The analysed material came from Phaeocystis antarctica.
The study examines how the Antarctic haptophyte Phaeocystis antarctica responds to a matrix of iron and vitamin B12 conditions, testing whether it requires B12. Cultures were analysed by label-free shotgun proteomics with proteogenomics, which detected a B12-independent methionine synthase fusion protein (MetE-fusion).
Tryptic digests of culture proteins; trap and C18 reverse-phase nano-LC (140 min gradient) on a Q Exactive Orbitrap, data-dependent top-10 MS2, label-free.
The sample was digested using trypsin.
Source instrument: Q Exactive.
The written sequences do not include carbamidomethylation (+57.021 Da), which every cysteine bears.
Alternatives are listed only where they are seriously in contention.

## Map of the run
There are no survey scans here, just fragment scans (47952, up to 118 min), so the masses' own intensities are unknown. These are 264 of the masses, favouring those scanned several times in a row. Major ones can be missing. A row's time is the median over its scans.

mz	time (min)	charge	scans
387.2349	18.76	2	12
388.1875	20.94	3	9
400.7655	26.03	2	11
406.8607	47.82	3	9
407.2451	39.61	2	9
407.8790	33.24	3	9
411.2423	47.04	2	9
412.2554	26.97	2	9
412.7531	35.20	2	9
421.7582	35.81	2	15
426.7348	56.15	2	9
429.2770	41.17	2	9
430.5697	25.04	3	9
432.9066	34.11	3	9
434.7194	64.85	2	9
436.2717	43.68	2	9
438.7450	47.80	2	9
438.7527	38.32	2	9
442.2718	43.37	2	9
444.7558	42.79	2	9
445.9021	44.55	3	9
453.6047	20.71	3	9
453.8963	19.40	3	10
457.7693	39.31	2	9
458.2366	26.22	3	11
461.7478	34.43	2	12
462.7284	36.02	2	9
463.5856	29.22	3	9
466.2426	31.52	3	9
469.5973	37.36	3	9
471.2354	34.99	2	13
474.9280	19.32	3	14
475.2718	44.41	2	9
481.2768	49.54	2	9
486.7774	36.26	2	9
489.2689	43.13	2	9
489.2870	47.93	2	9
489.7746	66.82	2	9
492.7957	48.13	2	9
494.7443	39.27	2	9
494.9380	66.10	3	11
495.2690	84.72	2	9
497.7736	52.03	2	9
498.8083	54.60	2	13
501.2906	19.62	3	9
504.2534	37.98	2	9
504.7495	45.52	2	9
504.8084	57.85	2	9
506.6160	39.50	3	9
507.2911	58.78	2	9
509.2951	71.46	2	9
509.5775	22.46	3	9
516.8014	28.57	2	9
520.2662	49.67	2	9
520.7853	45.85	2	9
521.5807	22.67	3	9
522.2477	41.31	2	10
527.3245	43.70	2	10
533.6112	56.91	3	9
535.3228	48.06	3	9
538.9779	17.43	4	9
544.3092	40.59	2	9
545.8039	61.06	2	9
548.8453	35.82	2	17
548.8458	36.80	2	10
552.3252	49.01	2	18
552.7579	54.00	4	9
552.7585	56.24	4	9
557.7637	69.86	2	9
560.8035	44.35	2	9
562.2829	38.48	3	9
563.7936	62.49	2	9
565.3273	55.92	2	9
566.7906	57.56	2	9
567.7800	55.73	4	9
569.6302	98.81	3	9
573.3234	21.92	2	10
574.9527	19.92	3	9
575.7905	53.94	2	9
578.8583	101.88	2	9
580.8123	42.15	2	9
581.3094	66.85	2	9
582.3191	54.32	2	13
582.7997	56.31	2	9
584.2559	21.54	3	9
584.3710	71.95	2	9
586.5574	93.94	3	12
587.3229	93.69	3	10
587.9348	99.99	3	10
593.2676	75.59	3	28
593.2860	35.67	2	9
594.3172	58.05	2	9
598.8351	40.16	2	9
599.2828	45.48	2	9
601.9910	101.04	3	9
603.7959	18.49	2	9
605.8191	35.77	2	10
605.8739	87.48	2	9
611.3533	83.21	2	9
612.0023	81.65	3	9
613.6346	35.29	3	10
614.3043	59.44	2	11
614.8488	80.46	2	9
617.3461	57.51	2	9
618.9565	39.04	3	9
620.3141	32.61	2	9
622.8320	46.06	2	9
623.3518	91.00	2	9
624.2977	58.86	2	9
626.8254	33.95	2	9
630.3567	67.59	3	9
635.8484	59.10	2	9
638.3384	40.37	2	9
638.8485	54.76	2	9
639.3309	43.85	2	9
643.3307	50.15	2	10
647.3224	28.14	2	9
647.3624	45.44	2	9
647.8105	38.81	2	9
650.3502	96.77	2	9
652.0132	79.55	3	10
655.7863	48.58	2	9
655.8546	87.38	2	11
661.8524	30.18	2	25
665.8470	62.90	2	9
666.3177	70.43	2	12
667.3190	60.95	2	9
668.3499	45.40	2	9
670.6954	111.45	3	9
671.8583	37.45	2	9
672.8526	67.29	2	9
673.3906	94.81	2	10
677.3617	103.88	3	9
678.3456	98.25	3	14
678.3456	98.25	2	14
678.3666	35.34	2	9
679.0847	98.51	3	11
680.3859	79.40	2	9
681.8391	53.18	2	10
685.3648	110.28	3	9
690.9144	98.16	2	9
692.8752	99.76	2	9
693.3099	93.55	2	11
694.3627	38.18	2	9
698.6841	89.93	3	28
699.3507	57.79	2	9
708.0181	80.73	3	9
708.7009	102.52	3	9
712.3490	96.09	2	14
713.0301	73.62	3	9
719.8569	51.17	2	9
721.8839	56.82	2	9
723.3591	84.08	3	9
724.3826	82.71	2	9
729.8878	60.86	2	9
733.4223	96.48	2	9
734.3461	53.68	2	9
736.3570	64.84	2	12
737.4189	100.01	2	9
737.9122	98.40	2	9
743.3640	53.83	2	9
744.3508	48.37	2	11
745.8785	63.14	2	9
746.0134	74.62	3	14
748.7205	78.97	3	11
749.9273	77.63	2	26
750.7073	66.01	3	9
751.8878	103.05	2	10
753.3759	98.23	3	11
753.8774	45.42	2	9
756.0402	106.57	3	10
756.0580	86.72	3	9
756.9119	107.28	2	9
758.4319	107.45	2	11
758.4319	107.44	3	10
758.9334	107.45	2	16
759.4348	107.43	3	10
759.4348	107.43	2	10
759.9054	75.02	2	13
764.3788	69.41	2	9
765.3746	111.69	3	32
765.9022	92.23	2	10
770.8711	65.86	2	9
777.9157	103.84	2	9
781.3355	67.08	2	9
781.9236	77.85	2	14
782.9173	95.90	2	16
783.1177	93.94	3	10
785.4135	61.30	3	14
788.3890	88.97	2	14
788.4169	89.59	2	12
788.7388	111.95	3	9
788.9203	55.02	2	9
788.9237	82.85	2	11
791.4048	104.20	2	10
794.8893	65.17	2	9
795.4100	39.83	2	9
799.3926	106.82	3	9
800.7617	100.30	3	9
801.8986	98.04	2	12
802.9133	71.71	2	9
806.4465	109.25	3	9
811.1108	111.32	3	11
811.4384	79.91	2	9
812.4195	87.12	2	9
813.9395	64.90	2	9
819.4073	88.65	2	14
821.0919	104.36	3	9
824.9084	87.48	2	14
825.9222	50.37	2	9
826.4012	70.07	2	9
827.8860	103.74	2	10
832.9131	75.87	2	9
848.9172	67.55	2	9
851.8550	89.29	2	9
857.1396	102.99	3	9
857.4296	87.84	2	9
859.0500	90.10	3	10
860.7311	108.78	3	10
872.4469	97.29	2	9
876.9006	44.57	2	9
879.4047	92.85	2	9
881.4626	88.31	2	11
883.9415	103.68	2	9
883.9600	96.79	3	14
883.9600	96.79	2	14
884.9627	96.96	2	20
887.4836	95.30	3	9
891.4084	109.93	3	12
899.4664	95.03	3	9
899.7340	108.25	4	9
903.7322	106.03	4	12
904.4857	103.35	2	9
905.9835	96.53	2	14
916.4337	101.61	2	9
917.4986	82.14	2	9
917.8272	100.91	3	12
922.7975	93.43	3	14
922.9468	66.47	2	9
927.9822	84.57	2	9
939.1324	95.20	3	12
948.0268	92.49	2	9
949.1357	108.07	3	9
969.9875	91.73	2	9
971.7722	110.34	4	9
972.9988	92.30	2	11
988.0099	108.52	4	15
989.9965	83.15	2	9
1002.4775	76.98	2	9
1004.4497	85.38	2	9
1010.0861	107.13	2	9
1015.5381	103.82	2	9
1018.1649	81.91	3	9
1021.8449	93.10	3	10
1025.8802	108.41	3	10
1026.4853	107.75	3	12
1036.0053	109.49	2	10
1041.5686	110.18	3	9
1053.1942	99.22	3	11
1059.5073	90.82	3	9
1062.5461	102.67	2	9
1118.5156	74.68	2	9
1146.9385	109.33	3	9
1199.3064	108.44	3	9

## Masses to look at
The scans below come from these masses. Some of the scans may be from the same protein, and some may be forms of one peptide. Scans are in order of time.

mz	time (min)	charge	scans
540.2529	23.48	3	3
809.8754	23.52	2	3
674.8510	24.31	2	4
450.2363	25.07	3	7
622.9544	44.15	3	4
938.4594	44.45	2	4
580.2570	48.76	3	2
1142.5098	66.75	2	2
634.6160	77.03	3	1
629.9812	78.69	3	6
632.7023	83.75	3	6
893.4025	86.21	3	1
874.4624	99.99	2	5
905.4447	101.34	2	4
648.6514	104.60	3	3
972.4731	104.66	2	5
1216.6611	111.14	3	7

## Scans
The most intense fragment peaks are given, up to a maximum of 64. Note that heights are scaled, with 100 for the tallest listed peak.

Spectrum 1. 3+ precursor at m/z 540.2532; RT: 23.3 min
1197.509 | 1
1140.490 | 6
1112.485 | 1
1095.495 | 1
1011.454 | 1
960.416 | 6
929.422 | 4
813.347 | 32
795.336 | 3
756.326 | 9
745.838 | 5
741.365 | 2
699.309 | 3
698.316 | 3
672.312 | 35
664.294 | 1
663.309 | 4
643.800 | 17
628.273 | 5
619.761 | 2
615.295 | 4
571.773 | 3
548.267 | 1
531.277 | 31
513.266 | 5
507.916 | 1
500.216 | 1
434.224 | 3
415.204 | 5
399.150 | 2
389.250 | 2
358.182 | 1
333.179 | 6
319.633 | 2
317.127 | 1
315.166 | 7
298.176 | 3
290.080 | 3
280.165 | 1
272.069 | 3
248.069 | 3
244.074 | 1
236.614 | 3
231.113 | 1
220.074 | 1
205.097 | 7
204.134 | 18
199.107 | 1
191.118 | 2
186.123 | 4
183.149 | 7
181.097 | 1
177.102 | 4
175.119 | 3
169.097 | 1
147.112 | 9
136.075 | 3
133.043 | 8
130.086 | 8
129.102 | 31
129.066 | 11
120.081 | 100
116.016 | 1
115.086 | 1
Assignments:
y(1): 147.112
y(2): 204.134
y(3): 333.179
y(4): 434.224
y(5): 531.277
y(9): 929.422
y(11) 2+: 571.773
y(12) 2+: 615.295
y(14) 2+: 672.312
y(15) 2+: 745.838
b(2): 129.066
y(1)-H2O: 129.102
y(1)-NH3: 130.086
y(2)-H2O: 186.123
y(3)-H2O: 315.166
y(5)-H2O: 513.266
y(14)-H2O 2+: 663.309
b(15)-H2O 2+: 699.309
internal FG-CO: 177.102
internal PT-H2O: 181.097
internal PT: 199.107
internal FG: 205.097
internal GSGR: 358.182
internal PGED: 399.150
imm(F): 120.081
Leading candidate: GAFGGSGRPGEDPTEGK - 0.99
Protein: Uncharacterized protein (PANT1444_LOCUS3807, A0A7S0HD95)

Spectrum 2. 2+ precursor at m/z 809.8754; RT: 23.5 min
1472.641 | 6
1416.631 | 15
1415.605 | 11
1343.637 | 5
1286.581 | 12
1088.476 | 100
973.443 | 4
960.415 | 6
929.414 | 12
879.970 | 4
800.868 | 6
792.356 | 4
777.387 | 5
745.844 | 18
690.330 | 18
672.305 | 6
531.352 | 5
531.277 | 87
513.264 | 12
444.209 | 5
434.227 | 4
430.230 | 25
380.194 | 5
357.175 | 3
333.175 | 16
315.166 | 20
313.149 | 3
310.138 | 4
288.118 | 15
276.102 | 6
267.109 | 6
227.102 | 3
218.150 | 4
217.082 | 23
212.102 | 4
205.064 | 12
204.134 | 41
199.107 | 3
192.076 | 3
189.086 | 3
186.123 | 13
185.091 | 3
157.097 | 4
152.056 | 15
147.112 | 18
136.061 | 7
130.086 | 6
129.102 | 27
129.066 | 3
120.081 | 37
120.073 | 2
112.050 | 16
Same neutral mass as scan 1, at another charge and at about the same time. Shared peaks include scan 1's y(1), y(2), y(3), y(4), y(5), y(9), y(14) 2+ and y(15) 2+.
Assignments:
y(1): 147.112
y(2): 204.134
y(3): 333.175
y(4): 434.227
y(5): 531.277
y(9): 929.414
y(14): 1343.637
y(14) 2+: 672.305
y(15) 2+: 745.844
b(2): 129.066
b(8): 690.330
b(11): 973.443
b(12): 1088.476
b(14): 1286.581
b(15): 1415.605
b(16): 1472.641
y(1)-H2O: 129.102
y(1)-NH3: 130.086
y(2)-H2O: 186.123
y(3)-H2O: 315.166
y(5)-H2O: 513.264
p-H2O 2+: 800.868
internal PT: 199.107
internal TEG: 288.118
imm(F): 120.081
Leading candidate: GAFGGSGRPGEDPTEGK - 0.99
Protein: Uncharacterized protein (PANT1444_LOCUS3807, A0A7S0HD95)

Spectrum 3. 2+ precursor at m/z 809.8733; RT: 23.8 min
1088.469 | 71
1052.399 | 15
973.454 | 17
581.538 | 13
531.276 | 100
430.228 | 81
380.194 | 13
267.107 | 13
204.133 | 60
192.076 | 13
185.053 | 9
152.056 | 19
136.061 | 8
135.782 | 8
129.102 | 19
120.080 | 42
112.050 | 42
The same precursor as scan 2 and at about the same time. Recurring here: that scan's b(11), b(12), y(2) and y(5).
Assignments:
y(2): 204.133
y(5): 531.276
b(11): 973.454
b(12): 1088.469
y(1)-H2O: 129.102
imm(F): 120.080
Leading candidate: GAFGGSGRPGEDPTEGK - 0.60
Protein: Uncharacterized protein (PANT1444_LOCUS3807, A0A7S0HD95), if the peptide is right

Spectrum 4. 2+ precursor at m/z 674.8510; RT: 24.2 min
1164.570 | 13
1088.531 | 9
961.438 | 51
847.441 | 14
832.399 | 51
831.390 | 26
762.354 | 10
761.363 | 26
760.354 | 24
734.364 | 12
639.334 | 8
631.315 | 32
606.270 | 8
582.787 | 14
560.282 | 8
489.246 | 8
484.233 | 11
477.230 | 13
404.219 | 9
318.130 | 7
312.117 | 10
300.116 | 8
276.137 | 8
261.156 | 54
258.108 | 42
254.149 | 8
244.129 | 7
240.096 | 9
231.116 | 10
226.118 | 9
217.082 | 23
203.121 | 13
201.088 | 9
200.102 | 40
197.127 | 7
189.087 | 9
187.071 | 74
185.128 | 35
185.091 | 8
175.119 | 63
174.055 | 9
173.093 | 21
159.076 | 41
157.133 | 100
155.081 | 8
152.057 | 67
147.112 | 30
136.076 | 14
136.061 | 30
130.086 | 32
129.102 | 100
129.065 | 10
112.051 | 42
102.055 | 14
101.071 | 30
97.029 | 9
Assignments:
y(1): 147.112
y(2): 261.156
y(4): 477.230
y(5): 606.270
y(6): 734.364
y(7): 847.441
y(10): 1164.570
y(10) 2+: 582.787
y(11) 2+: 639.334
b(2): 185.128
b(10): 1088.531
y(1)-H2O: 129.102
y(1)-NH3: 130.086
y(2)-NH3: 244.129
b(3)-H2O: 254.149
b(5)-H2O: 484.233
a(2): 157.133
internal SET-H2O: 300.116
internal SET: 318.130
imm(E): 102.055
Leading candidate: ALSETLKETDNK - 0.99
Protein: Uncharacterized protein (PANT1444_LOCUS3807, A0A7S0HD95)
Probably co-isolated: DAAQEAEAAQADR [z=2] - y(1) 175.119, b(2) 187.071, b(3) 258.108, y(6) 631.315, y(7) 760.354, y(8) 831.390

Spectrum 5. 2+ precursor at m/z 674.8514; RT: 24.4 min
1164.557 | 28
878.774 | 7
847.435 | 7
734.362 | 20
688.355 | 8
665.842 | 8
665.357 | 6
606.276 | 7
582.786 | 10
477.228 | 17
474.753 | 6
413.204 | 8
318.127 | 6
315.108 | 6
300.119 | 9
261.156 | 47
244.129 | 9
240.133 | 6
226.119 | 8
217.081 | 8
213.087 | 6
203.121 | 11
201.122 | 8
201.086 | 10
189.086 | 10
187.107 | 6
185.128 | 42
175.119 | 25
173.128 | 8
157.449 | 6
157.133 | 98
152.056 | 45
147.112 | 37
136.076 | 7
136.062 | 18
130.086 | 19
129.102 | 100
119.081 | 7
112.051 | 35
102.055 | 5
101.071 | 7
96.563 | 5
Same precursor as scan 4 and at about the same time. Shared peaks include scan 4's y(1), y(2), y(4), y(5), y(6), y(7), y(10) and y(10) 2+.
Assignments:
y(1): 147.112
y(2): 261.156
y(4): 477.228
y(5): 606.276
y(6): 734.362
y(7): 847.435
y(8) 2+: 474.753
y(10): 1164.557
y(10) 2+: 582.786
b(2): 185.128
y(1)-H2O: 129.102
y(1)-NH3: 130.086
y(2)-NH3: 244.129
a(2): 157.133
p-H2O 2+: 665.842
internal LS-CO: 173.128
internal SE-CO: 189.086
internal LS: 201.122
internal SE: 217.081
internal SET-H2O: 300.119
internal SET: 318.127
imm(E): 102.055
Leading candidate: ALSETLKETDNK - 0.99
Protein: Uncharacterized protein (PANT1444_LOCUS3807, A0A7S0HD95)

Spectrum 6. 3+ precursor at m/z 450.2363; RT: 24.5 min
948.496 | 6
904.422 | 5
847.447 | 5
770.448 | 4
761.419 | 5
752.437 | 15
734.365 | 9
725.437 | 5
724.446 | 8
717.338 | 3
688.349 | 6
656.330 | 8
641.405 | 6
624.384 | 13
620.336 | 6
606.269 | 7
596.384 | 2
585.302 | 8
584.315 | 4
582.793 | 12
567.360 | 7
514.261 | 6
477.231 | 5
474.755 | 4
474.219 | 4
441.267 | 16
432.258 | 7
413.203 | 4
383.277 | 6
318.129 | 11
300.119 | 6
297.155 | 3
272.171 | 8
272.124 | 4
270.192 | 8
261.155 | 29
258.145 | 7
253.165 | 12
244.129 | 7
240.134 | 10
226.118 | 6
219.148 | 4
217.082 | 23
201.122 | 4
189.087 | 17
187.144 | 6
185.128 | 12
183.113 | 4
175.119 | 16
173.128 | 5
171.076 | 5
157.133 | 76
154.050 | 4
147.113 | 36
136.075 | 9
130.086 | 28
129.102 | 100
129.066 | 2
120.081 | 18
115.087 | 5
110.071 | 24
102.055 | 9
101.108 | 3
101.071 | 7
The same neutral mass as scan 4, at another charge and at about the same time. Recurring here: that scan's b(2), y(1), y(2), y(4), y(5), y(6), y(7) and y(10) 2+.
Assignments:
y(1): 147.113
y(2): 261.155
y(4): 477.231
y(5): 606.269
y(6): 734.365
y(7): 847.447
y(8): 948.496
y(8) 2+: 474.755
y(10) 2+: 582.793
b(2): 185.128
y(1)-H2O: 129.102
y(1)-NH3: 130.086
y(2)-NH3: 244.129
y(6)-NH3: 717.338
a(2): 157.133
internal SET-H2O: 300.119
internal SET: 318.129
internal KETD: 474.219
imm(K): 101.108
imm(E): 102.055
Leading candidate: ALSETLKETDNK - 0.99
Protein: Uncharacterized protein (PANT1444_LOCUS3807, A0A7S0HD95)

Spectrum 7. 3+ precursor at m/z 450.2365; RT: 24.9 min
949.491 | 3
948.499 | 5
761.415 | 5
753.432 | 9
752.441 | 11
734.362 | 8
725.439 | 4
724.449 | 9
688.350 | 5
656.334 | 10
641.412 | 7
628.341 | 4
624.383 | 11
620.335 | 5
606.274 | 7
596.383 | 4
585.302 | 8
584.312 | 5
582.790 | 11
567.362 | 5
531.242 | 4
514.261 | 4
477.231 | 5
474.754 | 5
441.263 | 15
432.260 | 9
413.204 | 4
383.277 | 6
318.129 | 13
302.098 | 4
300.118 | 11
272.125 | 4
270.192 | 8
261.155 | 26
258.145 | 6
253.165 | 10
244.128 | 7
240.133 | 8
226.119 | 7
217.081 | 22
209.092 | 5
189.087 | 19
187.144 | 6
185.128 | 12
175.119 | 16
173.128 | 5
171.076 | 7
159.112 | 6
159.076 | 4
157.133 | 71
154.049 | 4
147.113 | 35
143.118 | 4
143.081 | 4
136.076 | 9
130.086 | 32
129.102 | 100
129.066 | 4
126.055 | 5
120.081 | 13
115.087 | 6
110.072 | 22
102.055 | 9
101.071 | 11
Same neutral mass as scan 4, at another charge. Recurring here: scan 4's b(2), y(1), y(2), y(4), y(5), y(6) and y(10) 2+.
Assignments:
y(1): 147.113
y(2): 261.155
y(4): 477.231
y(5): 606.274
y(6): 734.362
y(8): 948.499
y(8) 2+: 474.754
y(10) 2+: 582.790
b(2): 185.128
y(1)-H2O: 129.102
y(1)-NH3: 130.086
y(2)-NH3: 244.128
a(2): 157.133
internal SET-H2O: 300.118
internal SET: 318.129
imm(E): 102.055
Leading candidate: ALSETLKETDNK - 0.99
Protein: Uncharacterized protein (PANT1444_LOCUS3807, A0A7S0HD95)

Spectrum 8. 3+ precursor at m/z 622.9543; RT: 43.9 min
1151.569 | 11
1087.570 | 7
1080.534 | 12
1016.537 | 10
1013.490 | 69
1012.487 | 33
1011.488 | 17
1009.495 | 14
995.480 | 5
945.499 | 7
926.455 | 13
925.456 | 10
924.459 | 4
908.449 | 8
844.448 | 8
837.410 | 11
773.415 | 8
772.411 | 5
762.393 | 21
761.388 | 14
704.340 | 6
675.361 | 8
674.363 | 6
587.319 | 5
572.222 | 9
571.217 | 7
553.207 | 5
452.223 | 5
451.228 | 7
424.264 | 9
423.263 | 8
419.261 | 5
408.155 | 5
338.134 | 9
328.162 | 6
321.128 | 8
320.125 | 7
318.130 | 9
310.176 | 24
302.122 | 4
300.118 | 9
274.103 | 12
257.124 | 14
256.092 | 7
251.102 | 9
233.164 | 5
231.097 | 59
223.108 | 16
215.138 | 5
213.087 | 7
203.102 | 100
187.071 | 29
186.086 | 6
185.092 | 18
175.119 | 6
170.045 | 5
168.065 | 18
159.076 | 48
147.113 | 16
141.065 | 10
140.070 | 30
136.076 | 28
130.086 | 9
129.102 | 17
Assignments:
y(1): 147.113
y(4): 419.261
y(6) 2+: 310.176
y(8): 837.410
y(9): 908.449
y(10): 1009.495
y(11): 1080.534
y(12): 1151.569
y(15) 2+: 704.340
b(2): 187.071
b(3): 274.103
y(1)-H2O: 129.102
y(1)-NH3: 130.086
y(8)-CH4SO: 773.415
y(9)-CH4SO: 844.448
y(10)-CH4SO: 945.499
y(11)-CH4SO: 1016.537
y(12)-CH4SO: 1087.570
b(3)-H2O: 256.092
a(2): 159.076
internal AAN: 257.124
internal AANA: 328.162
Leading candidate: DASDAANAAATAAM[Oxidation]EASGKK - 0.99
Protein: Uncharacterized protein (PANT1444_LOCUS8361, A0A7S0HLR3)

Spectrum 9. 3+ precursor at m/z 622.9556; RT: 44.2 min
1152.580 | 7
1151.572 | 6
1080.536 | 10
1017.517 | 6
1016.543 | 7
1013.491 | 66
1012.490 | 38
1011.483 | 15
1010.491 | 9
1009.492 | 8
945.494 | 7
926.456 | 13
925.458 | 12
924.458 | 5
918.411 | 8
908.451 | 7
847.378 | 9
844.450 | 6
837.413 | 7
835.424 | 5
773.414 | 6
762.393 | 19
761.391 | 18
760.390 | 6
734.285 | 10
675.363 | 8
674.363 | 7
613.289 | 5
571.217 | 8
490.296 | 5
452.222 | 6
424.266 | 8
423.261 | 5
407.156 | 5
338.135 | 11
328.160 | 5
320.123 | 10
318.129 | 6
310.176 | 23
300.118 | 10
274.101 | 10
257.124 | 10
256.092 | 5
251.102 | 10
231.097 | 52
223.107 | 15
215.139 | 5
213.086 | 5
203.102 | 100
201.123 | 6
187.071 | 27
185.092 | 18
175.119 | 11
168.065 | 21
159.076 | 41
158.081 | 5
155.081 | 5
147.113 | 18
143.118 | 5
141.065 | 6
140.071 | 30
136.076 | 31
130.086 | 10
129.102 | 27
The same precursor as scan 8 and at about the same time. The peaks in common include scan 8's b(3), y(1), y(6) 2+, y(8), y(9), y(10), y(11) and y(12).
Assignments:
y(1): 147.113
y(5): 490.296
y(6) 2+: 310.176
y(8): 837.413
y(9): 908.451
y(10): 1009.492
y(11): 1080.536
y(12): 1151.572
b(2): 187.071
b(3): 274.101
y(1)-H2O: 129.102
y(1)-NH3: 130.086
y(8)-CH4SO: 773.414
y(9)-CH4SO: 844.450
y(10)-CH4SO: 945.494
y(11)-CH4SO: 1016.543
b(3)-H2O: 256.092
a(2): 159.076
y(10) isotope: 1010.491
y(12) isotope: 1152.580
Leading candidate: DASDAANAAATAAM[Oxidation]EASGKK - 0.99
Protein: Uncharacterized protein (PANT1444_LOCUS8361, A0A7S0HLR3)

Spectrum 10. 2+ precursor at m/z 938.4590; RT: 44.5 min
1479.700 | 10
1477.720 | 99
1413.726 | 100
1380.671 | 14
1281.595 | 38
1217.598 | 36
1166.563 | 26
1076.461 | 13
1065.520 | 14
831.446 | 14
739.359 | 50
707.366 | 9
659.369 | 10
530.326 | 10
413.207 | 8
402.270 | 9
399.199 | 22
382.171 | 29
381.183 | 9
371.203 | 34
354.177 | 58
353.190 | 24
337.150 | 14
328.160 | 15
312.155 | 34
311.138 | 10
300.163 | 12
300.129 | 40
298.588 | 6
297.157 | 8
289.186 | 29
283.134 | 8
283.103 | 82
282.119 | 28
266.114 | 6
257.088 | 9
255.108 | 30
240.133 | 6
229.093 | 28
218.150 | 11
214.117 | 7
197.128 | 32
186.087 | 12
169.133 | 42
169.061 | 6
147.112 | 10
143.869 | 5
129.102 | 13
Assignments:
y(1): 147.112
y(2): 218.150
y(3): 289.186
y(4): 402.270
y(5): 530.326
y(6): 659.369
y(8): 831.446
y(10): 1065.520
y(11): 1166.563
y(12): 1281.595
y(13): 1380.671
y(14): 1477.720
y(14) 2+: 739.359
b(2): 186.087
b(4): 300.129
b(5): 399.199
y(1)-H2O: 129.102
y(12)-CH4SO: 1217.598
y(14)-CH4SO: 1413.726
y(14)-CH4SO 2+: 707.366
b(2)-NH3: 169.061
b(4)-H2O: 282.119
b(4)-NH3: 283.103
b(5)-H2O: 381.183
b(5)-NH3: 382.171
a(5): 371.203
internal VP-CO: 169.133
internal VP: 197.128
internal GGV: 214.117
internal NGG: 229.093
internal PVD: 312.155
internal NGGV: 328.160
Leading candidate: ANGGVPVDTSM[Oxidation]TAEQLAAK - 0.98
Protein: Uncharacterized protein (PANT1444_LOCUS8361, A0A7S0HLR3)

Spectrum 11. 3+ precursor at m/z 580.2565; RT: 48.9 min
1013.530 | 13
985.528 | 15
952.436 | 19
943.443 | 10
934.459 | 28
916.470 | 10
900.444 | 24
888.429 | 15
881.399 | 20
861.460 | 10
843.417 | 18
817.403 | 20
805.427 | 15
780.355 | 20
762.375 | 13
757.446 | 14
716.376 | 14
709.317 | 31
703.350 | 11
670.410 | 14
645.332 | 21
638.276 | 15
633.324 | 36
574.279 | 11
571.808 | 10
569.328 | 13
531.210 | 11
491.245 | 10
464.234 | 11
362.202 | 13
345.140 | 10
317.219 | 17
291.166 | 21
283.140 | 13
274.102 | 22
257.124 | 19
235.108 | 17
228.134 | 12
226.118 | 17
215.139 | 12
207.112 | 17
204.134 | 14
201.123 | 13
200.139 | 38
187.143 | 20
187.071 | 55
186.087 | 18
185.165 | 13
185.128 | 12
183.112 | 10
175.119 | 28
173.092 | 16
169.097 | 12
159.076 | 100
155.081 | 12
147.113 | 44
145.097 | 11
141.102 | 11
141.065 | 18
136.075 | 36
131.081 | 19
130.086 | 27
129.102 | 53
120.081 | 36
Relative to scan 8, the neutral mass is about 128.09 Da lighter. The peaks in common include that scan's b(2), b(3) and y(1). Shifted by that mass: that scan's y(4) to 291.166 (y(3) here), y(8) to 709.317 (y(7) here), y(9) to 780.355 (y(8) here), y(10) to 881.399 (y(9) here), y(11) to 952.436 (y(10) here).
Assignments:
y(1): 147.113
y(2): 204.134
y(3): 291.166
y(4): 362.202
y(5): 491.245
y(6): 638.276
y(7): 709.317
y(8): 780.355
y(9): 881.399
y(10): 952.436
b(2): 187.071
b(3): 274.102
b(6): 531.210
y(1)-H2O: 129.102
y(1)-NH3: 130.086
y(4)-NH3 2+: 173.092
y(6)-CH4SO: 574.279
y(9)-CH4SO: 817.403
a(2): 159.076
internal AAN: 257.124
internal ASDA: 345.140
Leading candidate: DASDAANAAATAAM[Oxidation]EASGK - 0.99
Protein: Uncharacterized protein (PANT1444_LOCUS8361, A0A7S0HLR3)

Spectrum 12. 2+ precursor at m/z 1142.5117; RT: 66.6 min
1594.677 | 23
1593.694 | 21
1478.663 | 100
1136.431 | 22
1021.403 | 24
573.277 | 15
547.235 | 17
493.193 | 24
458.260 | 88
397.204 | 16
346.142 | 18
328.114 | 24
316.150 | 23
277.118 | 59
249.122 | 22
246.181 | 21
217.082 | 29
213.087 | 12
Assignments:
y(2): 246.181
y(4): 458.260
y(13): 1478.663
y(14): 1593.694
b(2): 277.118
b(4): 493.193
b(3)-H2O: 346.142
a(2): 249.122
internal DP: 213.087
internal ES: 217.082
internal SEV: 316.150
internal DPD: 328.114
Leading candidate: FESEVVDPDDYNTSLDPDVK - 0.90
Protein: FAD-dependent oxidoreductase domain-containing protein 1 (PANT1444_LOCUS49, A0A7S0DV94)

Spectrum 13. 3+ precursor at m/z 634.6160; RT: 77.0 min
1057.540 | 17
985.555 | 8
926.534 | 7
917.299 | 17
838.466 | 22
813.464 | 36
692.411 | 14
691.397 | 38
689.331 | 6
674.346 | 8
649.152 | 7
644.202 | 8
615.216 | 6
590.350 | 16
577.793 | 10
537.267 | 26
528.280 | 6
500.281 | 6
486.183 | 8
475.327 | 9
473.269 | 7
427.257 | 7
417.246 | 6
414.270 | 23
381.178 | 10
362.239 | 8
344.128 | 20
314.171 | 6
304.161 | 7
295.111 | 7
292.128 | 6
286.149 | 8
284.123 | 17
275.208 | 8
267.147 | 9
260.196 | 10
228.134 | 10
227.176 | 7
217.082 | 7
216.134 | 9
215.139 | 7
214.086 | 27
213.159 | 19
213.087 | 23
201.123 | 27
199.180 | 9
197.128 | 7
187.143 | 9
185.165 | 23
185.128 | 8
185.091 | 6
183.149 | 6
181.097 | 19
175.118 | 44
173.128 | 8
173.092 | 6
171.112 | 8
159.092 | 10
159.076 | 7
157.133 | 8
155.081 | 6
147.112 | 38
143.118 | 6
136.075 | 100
Assignments:
y(1): 147.112
y(2): 275.208
y(3): 362.239
y(4): 475.327
y(5): 590.350
y(6): 691.397
y(7): 838.466
b(2): 295.111
b(5): 644.202
b(8): 917.299
Leading candidate: FM[Oxidation]M[Oxidation]SDASDFFTDLSKK - 0.99
Protein: Uncharacterized protein (PANT1444_LOCUS8361, A0A7S0HLR3)

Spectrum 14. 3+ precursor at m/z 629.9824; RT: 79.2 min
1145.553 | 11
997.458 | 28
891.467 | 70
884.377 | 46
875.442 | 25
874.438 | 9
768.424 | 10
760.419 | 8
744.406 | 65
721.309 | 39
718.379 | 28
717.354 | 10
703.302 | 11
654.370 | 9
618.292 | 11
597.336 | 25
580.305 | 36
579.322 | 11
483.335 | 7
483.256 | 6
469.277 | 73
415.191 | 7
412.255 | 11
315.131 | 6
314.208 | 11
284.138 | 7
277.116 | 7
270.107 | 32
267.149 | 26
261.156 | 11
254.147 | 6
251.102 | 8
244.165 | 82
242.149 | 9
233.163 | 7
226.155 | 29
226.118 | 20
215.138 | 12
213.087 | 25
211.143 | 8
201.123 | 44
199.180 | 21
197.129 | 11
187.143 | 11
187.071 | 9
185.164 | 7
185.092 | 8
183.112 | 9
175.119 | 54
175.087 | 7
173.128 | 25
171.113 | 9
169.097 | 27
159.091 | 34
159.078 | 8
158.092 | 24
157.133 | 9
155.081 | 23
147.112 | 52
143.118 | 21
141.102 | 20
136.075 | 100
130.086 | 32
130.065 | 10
Assignments:
y(1): 147.112
y(2): 244.165
y(4): 412.255
y(5): 469.277
y(6): 597.336
y(7): 744.406
y(8): 891.467
b(7): 721.309
b(8): 884.377
b(9): 997.458
y(1)-NH3: 130.086
y(2)-H2O: 226.155
y(6)-NH3: 580.305
y(8)-NH3: 874.438
b(7)-H2O: 703.302
internal PA-CO: 141.102
internal GP: 155.081
internal EG-CO: 159.078
internal PA: 169.097
internal EG: 187.071
internal GPA: 226.118
internal FE: 277.116
imm(Y): 136.075
Leading candidate: KFEGGSDYLFFQGPAPK - 0.99
Protein: Uncharacterized protein (PANT1444_LOCUS3807, A0A7S0HD95)

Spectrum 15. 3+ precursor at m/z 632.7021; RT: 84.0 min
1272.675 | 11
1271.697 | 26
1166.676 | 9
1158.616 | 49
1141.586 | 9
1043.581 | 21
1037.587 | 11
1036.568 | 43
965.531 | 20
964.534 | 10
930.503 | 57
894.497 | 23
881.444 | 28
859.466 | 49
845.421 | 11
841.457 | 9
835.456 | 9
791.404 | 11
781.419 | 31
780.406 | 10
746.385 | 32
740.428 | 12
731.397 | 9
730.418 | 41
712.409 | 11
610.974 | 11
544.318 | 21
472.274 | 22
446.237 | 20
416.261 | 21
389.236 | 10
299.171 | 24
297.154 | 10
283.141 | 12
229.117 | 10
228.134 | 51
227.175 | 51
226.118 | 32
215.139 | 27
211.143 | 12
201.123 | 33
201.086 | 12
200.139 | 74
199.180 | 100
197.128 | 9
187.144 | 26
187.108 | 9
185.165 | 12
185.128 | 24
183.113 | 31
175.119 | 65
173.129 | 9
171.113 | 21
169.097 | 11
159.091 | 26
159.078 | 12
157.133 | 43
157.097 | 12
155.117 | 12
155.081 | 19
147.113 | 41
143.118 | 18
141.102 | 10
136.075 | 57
Assignments:
y(1): 175.119
y(3): 416.261
y(4): 544.318
y(6): 730.418
y(7): 859.466
y(8): 930.503
y(9): 1043.581
y(10): 1158.616
y(11): 1271.697
y(15) 2+: 835.456
b(2): 227.175
b(11): 1166.676
y(6)-H2O: 712.409
y(7)-H2O: 841.457
y(10)-NH3: 1141.586
a(2): 199.180
Leading candidate: LLVGNKLDLAEVSQQLR - 0.99
Protein: Uncharacterized protein (PANT1444_LOCUS11484, A0A7S0HMK3)

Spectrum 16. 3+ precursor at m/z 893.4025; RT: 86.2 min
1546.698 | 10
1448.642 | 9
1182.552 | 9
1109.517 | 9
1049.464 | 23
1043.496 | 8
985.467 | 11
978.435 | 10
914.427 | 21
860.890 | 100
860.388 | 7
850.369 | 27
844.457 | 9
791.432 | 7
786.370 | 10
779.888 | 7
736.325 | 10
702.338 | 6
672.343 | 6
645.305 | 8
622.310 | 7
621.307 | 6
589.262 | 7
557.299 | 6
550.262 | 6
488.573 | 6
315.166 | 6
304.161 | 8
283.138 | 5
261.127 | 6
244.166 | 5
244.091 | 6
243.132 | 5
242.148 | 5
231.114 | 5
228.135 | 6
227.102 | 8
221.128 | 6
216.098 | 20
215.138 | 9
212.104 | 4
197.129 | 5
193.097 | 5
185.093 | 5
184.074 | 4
Assignments:
y(2): 304.161
y(4): 550.262
y(5): 621.307
y(6): 736.325
y(7): 850.369
y(8): 978.435
y(9): 1049.464
y(10) 2+: 589.262
y(5)-CH4SO: 557.299
y(7)-CH4SO: 786.370
y(8)-CH4SO: 914.427
y(9)-CH4SO: 985.467
y(13)-CH4SO: 1448.642
b(2)-H2O: 231.114
b(7)-H2O: 702.338
a(2): 221.128
internal GAL: 242.148
Leading candidate: FTETGALWM[Oxidation]LGYDQAQNDAM[Oxidation]VER - 0.90
Protein: FAD-dependent oxidoreductase domain-containing protein 1 (PANT1444_LOCUS49, A0A7S0DV94)

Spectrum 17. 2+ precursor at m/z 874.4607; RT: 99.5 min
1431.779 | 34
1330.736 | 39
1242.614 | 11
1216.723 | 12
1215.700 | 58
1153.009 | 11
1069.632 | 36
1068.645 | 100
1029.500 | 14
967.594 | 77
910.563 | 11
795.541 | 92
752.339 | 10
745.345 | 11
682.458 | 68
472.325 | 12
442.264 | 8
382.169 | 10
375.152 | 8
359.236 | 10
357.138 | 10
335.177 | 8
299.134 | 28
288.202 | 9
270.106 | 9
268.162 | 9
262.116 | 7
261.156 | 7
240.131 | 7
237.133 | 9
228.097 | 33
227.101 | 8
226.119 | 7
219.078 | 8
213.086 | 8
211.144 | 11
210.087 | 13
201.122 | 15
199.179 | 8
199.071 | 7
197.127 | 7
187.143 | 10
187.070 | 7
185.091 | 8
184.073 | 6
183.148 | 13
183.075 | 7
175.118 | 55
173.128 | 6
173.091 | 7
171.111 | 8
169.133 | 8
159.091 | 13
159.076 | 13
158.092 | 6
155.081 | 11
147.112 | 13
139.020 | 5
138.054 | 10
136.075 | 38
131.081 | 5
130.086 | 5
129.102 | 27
Assignments: none
Leading candidate: none found

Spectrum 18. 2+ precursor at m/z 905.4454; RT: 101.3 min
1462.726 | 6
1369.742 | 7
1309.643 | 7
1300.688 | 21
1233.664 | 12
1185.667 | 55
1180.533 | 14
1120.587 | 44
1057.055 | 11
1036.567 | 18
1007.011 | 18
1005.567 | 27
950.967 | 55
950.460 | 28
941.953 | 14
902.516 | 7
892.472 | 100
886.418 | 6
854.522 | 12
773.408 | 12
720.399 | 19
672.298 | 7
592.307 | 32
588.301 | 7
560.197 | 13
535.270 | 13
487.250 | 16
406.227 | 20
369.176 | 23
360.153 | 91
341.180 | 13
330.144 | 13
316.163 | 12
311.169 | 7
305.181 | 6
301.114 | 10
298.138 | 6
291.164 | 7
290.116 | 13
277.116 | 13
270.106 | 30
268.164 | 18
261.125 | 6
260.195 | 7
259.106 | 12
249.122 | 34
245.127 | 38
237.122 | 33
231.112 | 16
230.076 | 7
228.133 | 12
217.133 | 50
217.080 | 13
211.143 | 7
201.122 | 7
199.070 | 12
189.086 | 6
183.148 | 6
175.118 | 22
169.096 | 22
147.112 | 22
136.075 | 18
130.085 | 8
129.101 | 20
Assignments:
y(1): 147.112
y(3): 305.181
y(4): 406.227
y(5): 535.270
y(8): 892.472
y(9): 1005.567
y(10): 1120.587
y(11): 1233.664
y(13): 1462.726
b(2): 277.116
y(1)-H2O: 129.101
y(1)-NH3: 130.085
y(2)-NH3: 201.122
b(2)-H2O: 259.106
b(3)-H2O: 330.144
b(5)-NH3: 560.197
b(6)-H2O: 672.298
a(2): 249.122
internal ADN: 301.114
internal PFLE: 487.250
internal PFLET: 588.301
Leading candidate: EFADNLDIPFLETSAK - 0.99
Protein: Uncharacterized protein (PANT1444_LOCUS11484, A0A7S0HMK3)

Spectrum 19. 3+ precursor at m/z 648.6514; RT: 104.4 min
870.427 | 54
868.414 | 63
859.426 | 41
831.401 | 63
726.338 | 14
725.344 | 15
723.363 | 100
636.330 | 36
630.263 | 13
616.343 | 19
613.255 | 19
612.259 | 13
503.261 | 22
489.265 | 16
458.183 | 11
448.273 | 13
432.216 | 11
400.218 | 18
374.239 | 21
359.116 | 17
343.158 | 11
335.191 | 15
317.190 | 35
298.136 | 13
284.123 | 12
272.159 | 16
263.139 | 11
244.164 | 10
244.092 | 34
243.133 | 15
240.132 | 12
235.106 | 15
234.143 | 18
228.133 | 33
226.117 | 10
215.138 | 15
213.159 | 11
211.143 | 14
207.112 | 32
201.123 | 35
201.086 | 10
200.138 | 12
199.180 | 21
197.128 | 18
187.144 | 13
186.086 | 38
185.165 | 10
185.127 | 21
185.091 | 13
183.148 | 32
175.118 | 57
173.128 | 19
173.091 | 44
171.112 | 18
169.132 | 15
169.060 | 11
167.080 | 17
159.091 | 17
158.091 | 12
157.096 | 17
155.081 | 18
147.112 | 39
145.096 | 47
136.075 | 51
Assignments:
y(1): 147.112
y(3): 374.239
y(4): 489.265
y(5): 636.330
y(6): 723.363
y(7): 870.427
b(2): 173.091
b(3): 272.159
b(4): 400.218
b(6): 630.263
b(2)-H2O: 155.081
b(6)-H2O: 612.259
b(7)-H2O: 725.344
a(2): 145.096
a(3): 244.164
internal VQD: 343.158
internal QDD: 359.116
internal VQDD: 458.183
Leading candidate: TAVQDDLPSFFSFDNLK - 0.99
Protein: Uncharacterized protein (PANT1444_LOCUS3807, A0A7S0HD95)

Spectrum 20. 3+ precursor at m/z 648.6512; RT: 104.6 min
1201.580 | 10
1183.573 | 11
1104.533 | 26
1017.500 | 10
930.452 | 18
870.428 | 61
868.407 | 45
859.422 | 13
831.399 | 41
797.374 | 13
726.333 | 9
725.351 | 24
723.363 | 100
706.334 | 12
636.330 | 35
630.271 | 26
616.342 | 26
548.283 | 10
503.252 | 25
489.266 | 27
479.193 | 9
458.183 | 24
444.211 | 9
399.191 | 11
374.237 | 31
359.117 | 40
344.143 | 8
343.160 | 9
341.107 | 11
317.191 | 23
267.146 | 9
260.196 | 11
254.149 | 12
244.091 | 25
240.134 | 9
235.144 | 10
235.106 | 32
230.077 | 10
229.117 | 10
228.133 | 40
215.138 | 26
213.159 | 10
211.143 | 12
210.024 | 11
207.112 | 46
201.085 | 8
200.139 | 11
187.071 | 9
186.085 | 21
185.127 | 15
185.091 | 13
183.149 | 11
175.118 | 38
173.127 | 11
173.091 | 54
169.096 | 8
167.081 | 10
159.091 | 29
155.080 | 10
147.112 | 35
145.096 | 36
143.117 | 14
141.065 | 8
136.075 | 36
The same precursor as scan 19 and at about the same time. Recurring here: that scan's b(2), b(6), y(1), y(3), y(4), y(5), y(6) and y(7).
Assignments:
y(1): 147.112
y(2): 260.196
y(3): 374.237
y(4): 489.266
y(5): 636.330
y(6): 723.363
y(7): 870.428
y(8): 1017.500
y(9): 1104.533
y(10): 1201.580
b(2): 173.091
b(6): 630.271
y(6)-NH3: 706.334
y(10)-H2O: 1183.573
b(2)-H2O: 155.080
b(3)-H2O: 254.149
b(7)-H2O: 725.351
b(7)-NH3: 726.333
a(2): 145.096
internal VQD: 343.160
internal DDL: 344.143
internal QDD: 359.117
internal VQDD: 458.183
Leading candidate: TAVQDDLPSFFSFDNLK - 0.99
Protein: Uncharacterized protein (PANT1444_LOCUS3807, A0A7S0HD95)

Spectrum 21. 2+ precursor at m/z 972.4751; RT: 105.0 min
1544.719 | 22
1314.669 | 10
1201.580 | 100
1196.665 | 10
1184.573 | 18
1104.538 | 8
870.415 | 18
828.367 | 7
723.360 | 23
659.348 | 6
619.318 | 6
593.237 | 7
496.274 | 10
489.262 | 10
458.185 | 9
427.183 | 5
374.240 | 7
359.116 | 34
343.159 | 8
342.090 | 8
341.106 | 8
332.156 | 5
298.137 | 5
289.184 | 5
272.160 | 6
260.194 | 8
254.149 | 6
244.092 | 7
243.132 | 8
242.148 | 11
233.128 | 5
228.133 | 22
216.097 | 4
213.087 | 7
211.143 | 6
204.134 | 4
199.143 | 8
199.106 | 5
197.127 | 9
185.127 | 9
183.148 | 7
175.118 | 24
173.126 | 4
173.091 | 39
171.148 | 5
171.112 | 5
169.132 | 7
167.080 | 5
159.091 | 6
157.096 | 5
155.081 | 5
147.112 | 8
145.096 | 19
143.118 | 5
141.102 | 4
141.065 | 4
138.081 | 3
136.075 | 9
Same neutral mass as scan 19, at another charge. Recurring here: that scan's b(2), b(3), y(1), y(3), y(4), y(6) and y(7).
Assignments:
y(1): 147.112
y(2): 260.194
y(3): 374.240
y(4): 489.262
y(6): 723.360
y(7): 870.415
y(9): 1104.538
y(10): 1201.580
y(11): 1314.669
y(13): 1544.719
b(2): 173.091
b(3): 272.160
y(10)-NH3: 1184.573
y(14)-NH3 2+: 828.367
b(2)-H2O: 155.081
b(3)-H2O: 254.149
a(2): 145.096
internal AV-CO: 143.118
internal AV: 171.112
internal LP-CO: 183.148
internal LP: 211.143
internal QD-CO: 216.097
internal VQ: 228.133
internal QD: 244.092
internal PSF: 332.156
internal VQD: 343.159
internal QDD: 359.116
internal VQDD: 458.185
Leading candidate: TAVQDDLPSFFSFDNLK - 0.99
Protein: Uncharacterized protein (PANT1444_LOCUS3807, A0A7S0HD95)

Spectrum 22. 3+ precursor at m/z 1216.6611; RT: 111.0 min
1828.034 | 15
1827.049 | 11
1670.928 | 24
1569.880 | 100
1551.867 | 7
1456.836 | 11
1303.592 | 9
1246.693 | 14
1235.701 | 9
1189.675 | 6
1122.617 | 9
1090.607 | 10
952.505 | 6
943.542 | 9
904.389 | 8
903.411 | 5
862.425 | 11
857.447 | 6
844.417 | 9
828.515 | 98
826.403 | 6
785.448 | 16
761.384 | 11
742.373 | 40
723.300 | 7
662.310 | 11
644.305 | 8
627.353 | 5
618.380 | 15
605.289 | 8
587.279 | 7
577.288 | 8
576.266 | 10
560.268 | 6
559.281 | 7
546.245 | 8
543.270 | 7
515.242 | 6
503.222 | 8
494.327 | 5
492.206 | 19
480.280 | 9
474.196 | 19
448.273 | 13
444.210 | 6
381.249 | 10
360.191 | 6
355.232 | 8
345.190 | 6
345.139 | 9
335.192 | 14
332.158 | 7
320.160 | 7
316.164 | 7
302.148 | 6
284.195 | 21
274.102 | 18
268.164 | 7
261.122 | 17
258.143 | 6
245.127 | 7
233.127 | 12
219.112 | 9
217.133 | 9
Assignments: none
Leading candidate: unknown

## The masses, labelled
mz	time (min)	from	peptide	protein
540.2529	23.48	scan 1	GAFGGSGRPGEDPTEGK	Uncharacterized protein (A0A7S0HD95)
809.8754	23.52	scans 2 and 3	GAFGGSGRPGEDPTEGK	Uncharacterized protein (A0A7S0HD95)
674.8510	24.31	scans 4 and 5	ALSETLKETDNK	Uncharacterized protein (A0A7S0HD95)
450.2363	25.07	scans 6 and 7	ALSETLKETDNK	Uncharacterized protein (A0A7S0HD95)
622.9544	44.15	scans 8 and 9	DASDAANAAATAAM[Oxidation]EASGKK	Uncharacterized protein (A0A7S0HLR3)
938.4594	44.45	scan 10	ANGGVPVDTSM[Oxidation]TAEQLAAK	Uncharacterized protein (A0A7S0HLR3)
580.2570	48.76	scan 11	DASDAANAAATAAM[Oxidation]EASGK	Uncharacterized protein (A0A7S0HLR3)
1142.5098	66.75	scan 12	FESEVVDPDDYNTSLDPDVK	FAD-dependent oxidoreductase domain-containing protein 1 (A0A7S0DV94)
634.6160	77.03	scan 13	FM[Oxidation]M[Oxidation]SDASDFFTDLSKK	Uncharacterized protein (A0A7S0HLR3)
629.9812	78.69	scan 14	KFEGGSDYLFFQGPAPK	Uncharacterized protein (A0A7S0HD95)
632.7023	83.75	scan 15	LLVGNKLDLAEVSQQLR	Uncharacterized protein (A0A7S0HMK3)
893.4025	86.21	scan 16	FTETGALWM[Oxidation]LGYDQAQNDAM[Oxidation]VER	FAD-dependent oxidoreductase domain-containing protein 1 (A0A7S0DV94)
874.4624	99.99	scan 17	unlabelled	-
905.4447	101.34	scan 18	EFADNLDIPFLETSAK	Uncharacterized protein (A0A7S0HMK3)
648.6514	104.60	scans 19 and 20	TAVQDDLPSFFSFDNLK	Uncharacterized protein (A0A7S0HD95)
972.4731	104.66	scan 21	TAVQDDLPSFFSFDNLK	Uncharacterized protein (A0A7S0HD95)
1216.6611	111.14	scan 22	unlabelled	-

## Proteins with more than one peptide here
- Scans 1, 2, 4, 5, 6, 7, 14, 19, 20 and 21: 4 peptides of Uncharacterized protein (PANT1444_LOCUS3807, A0A7S0HD95). These scans cover residues 53-69, 82-115 and 176-187 of its 354 residues. Scan 3 may belong here too.
- Scans 8, 9, 10, 11 and 13: 4 peptides of Uncharacterized protein (PANT1444_LOCUS8361, A0A7S0HLR3). These scans cover residues 106-121, 124-142 and 162-181 of its 196 residues.
- Scans 12 and 16: 2 peptides of FAD-dependent oxidoreductase domain-containing protein 1 (PANT1444_LOCUS49, A0A7S0DV94). These scans cover residues 118-140 and 324-343 of its 447 residues.
- Scans 15 and 18: 2 peptides of Uncharacterized protein (PANT1444_LOCUS11484, A0A7S0HMK3). These scans cover residues 134-150 and 159-174 of its 219 residues.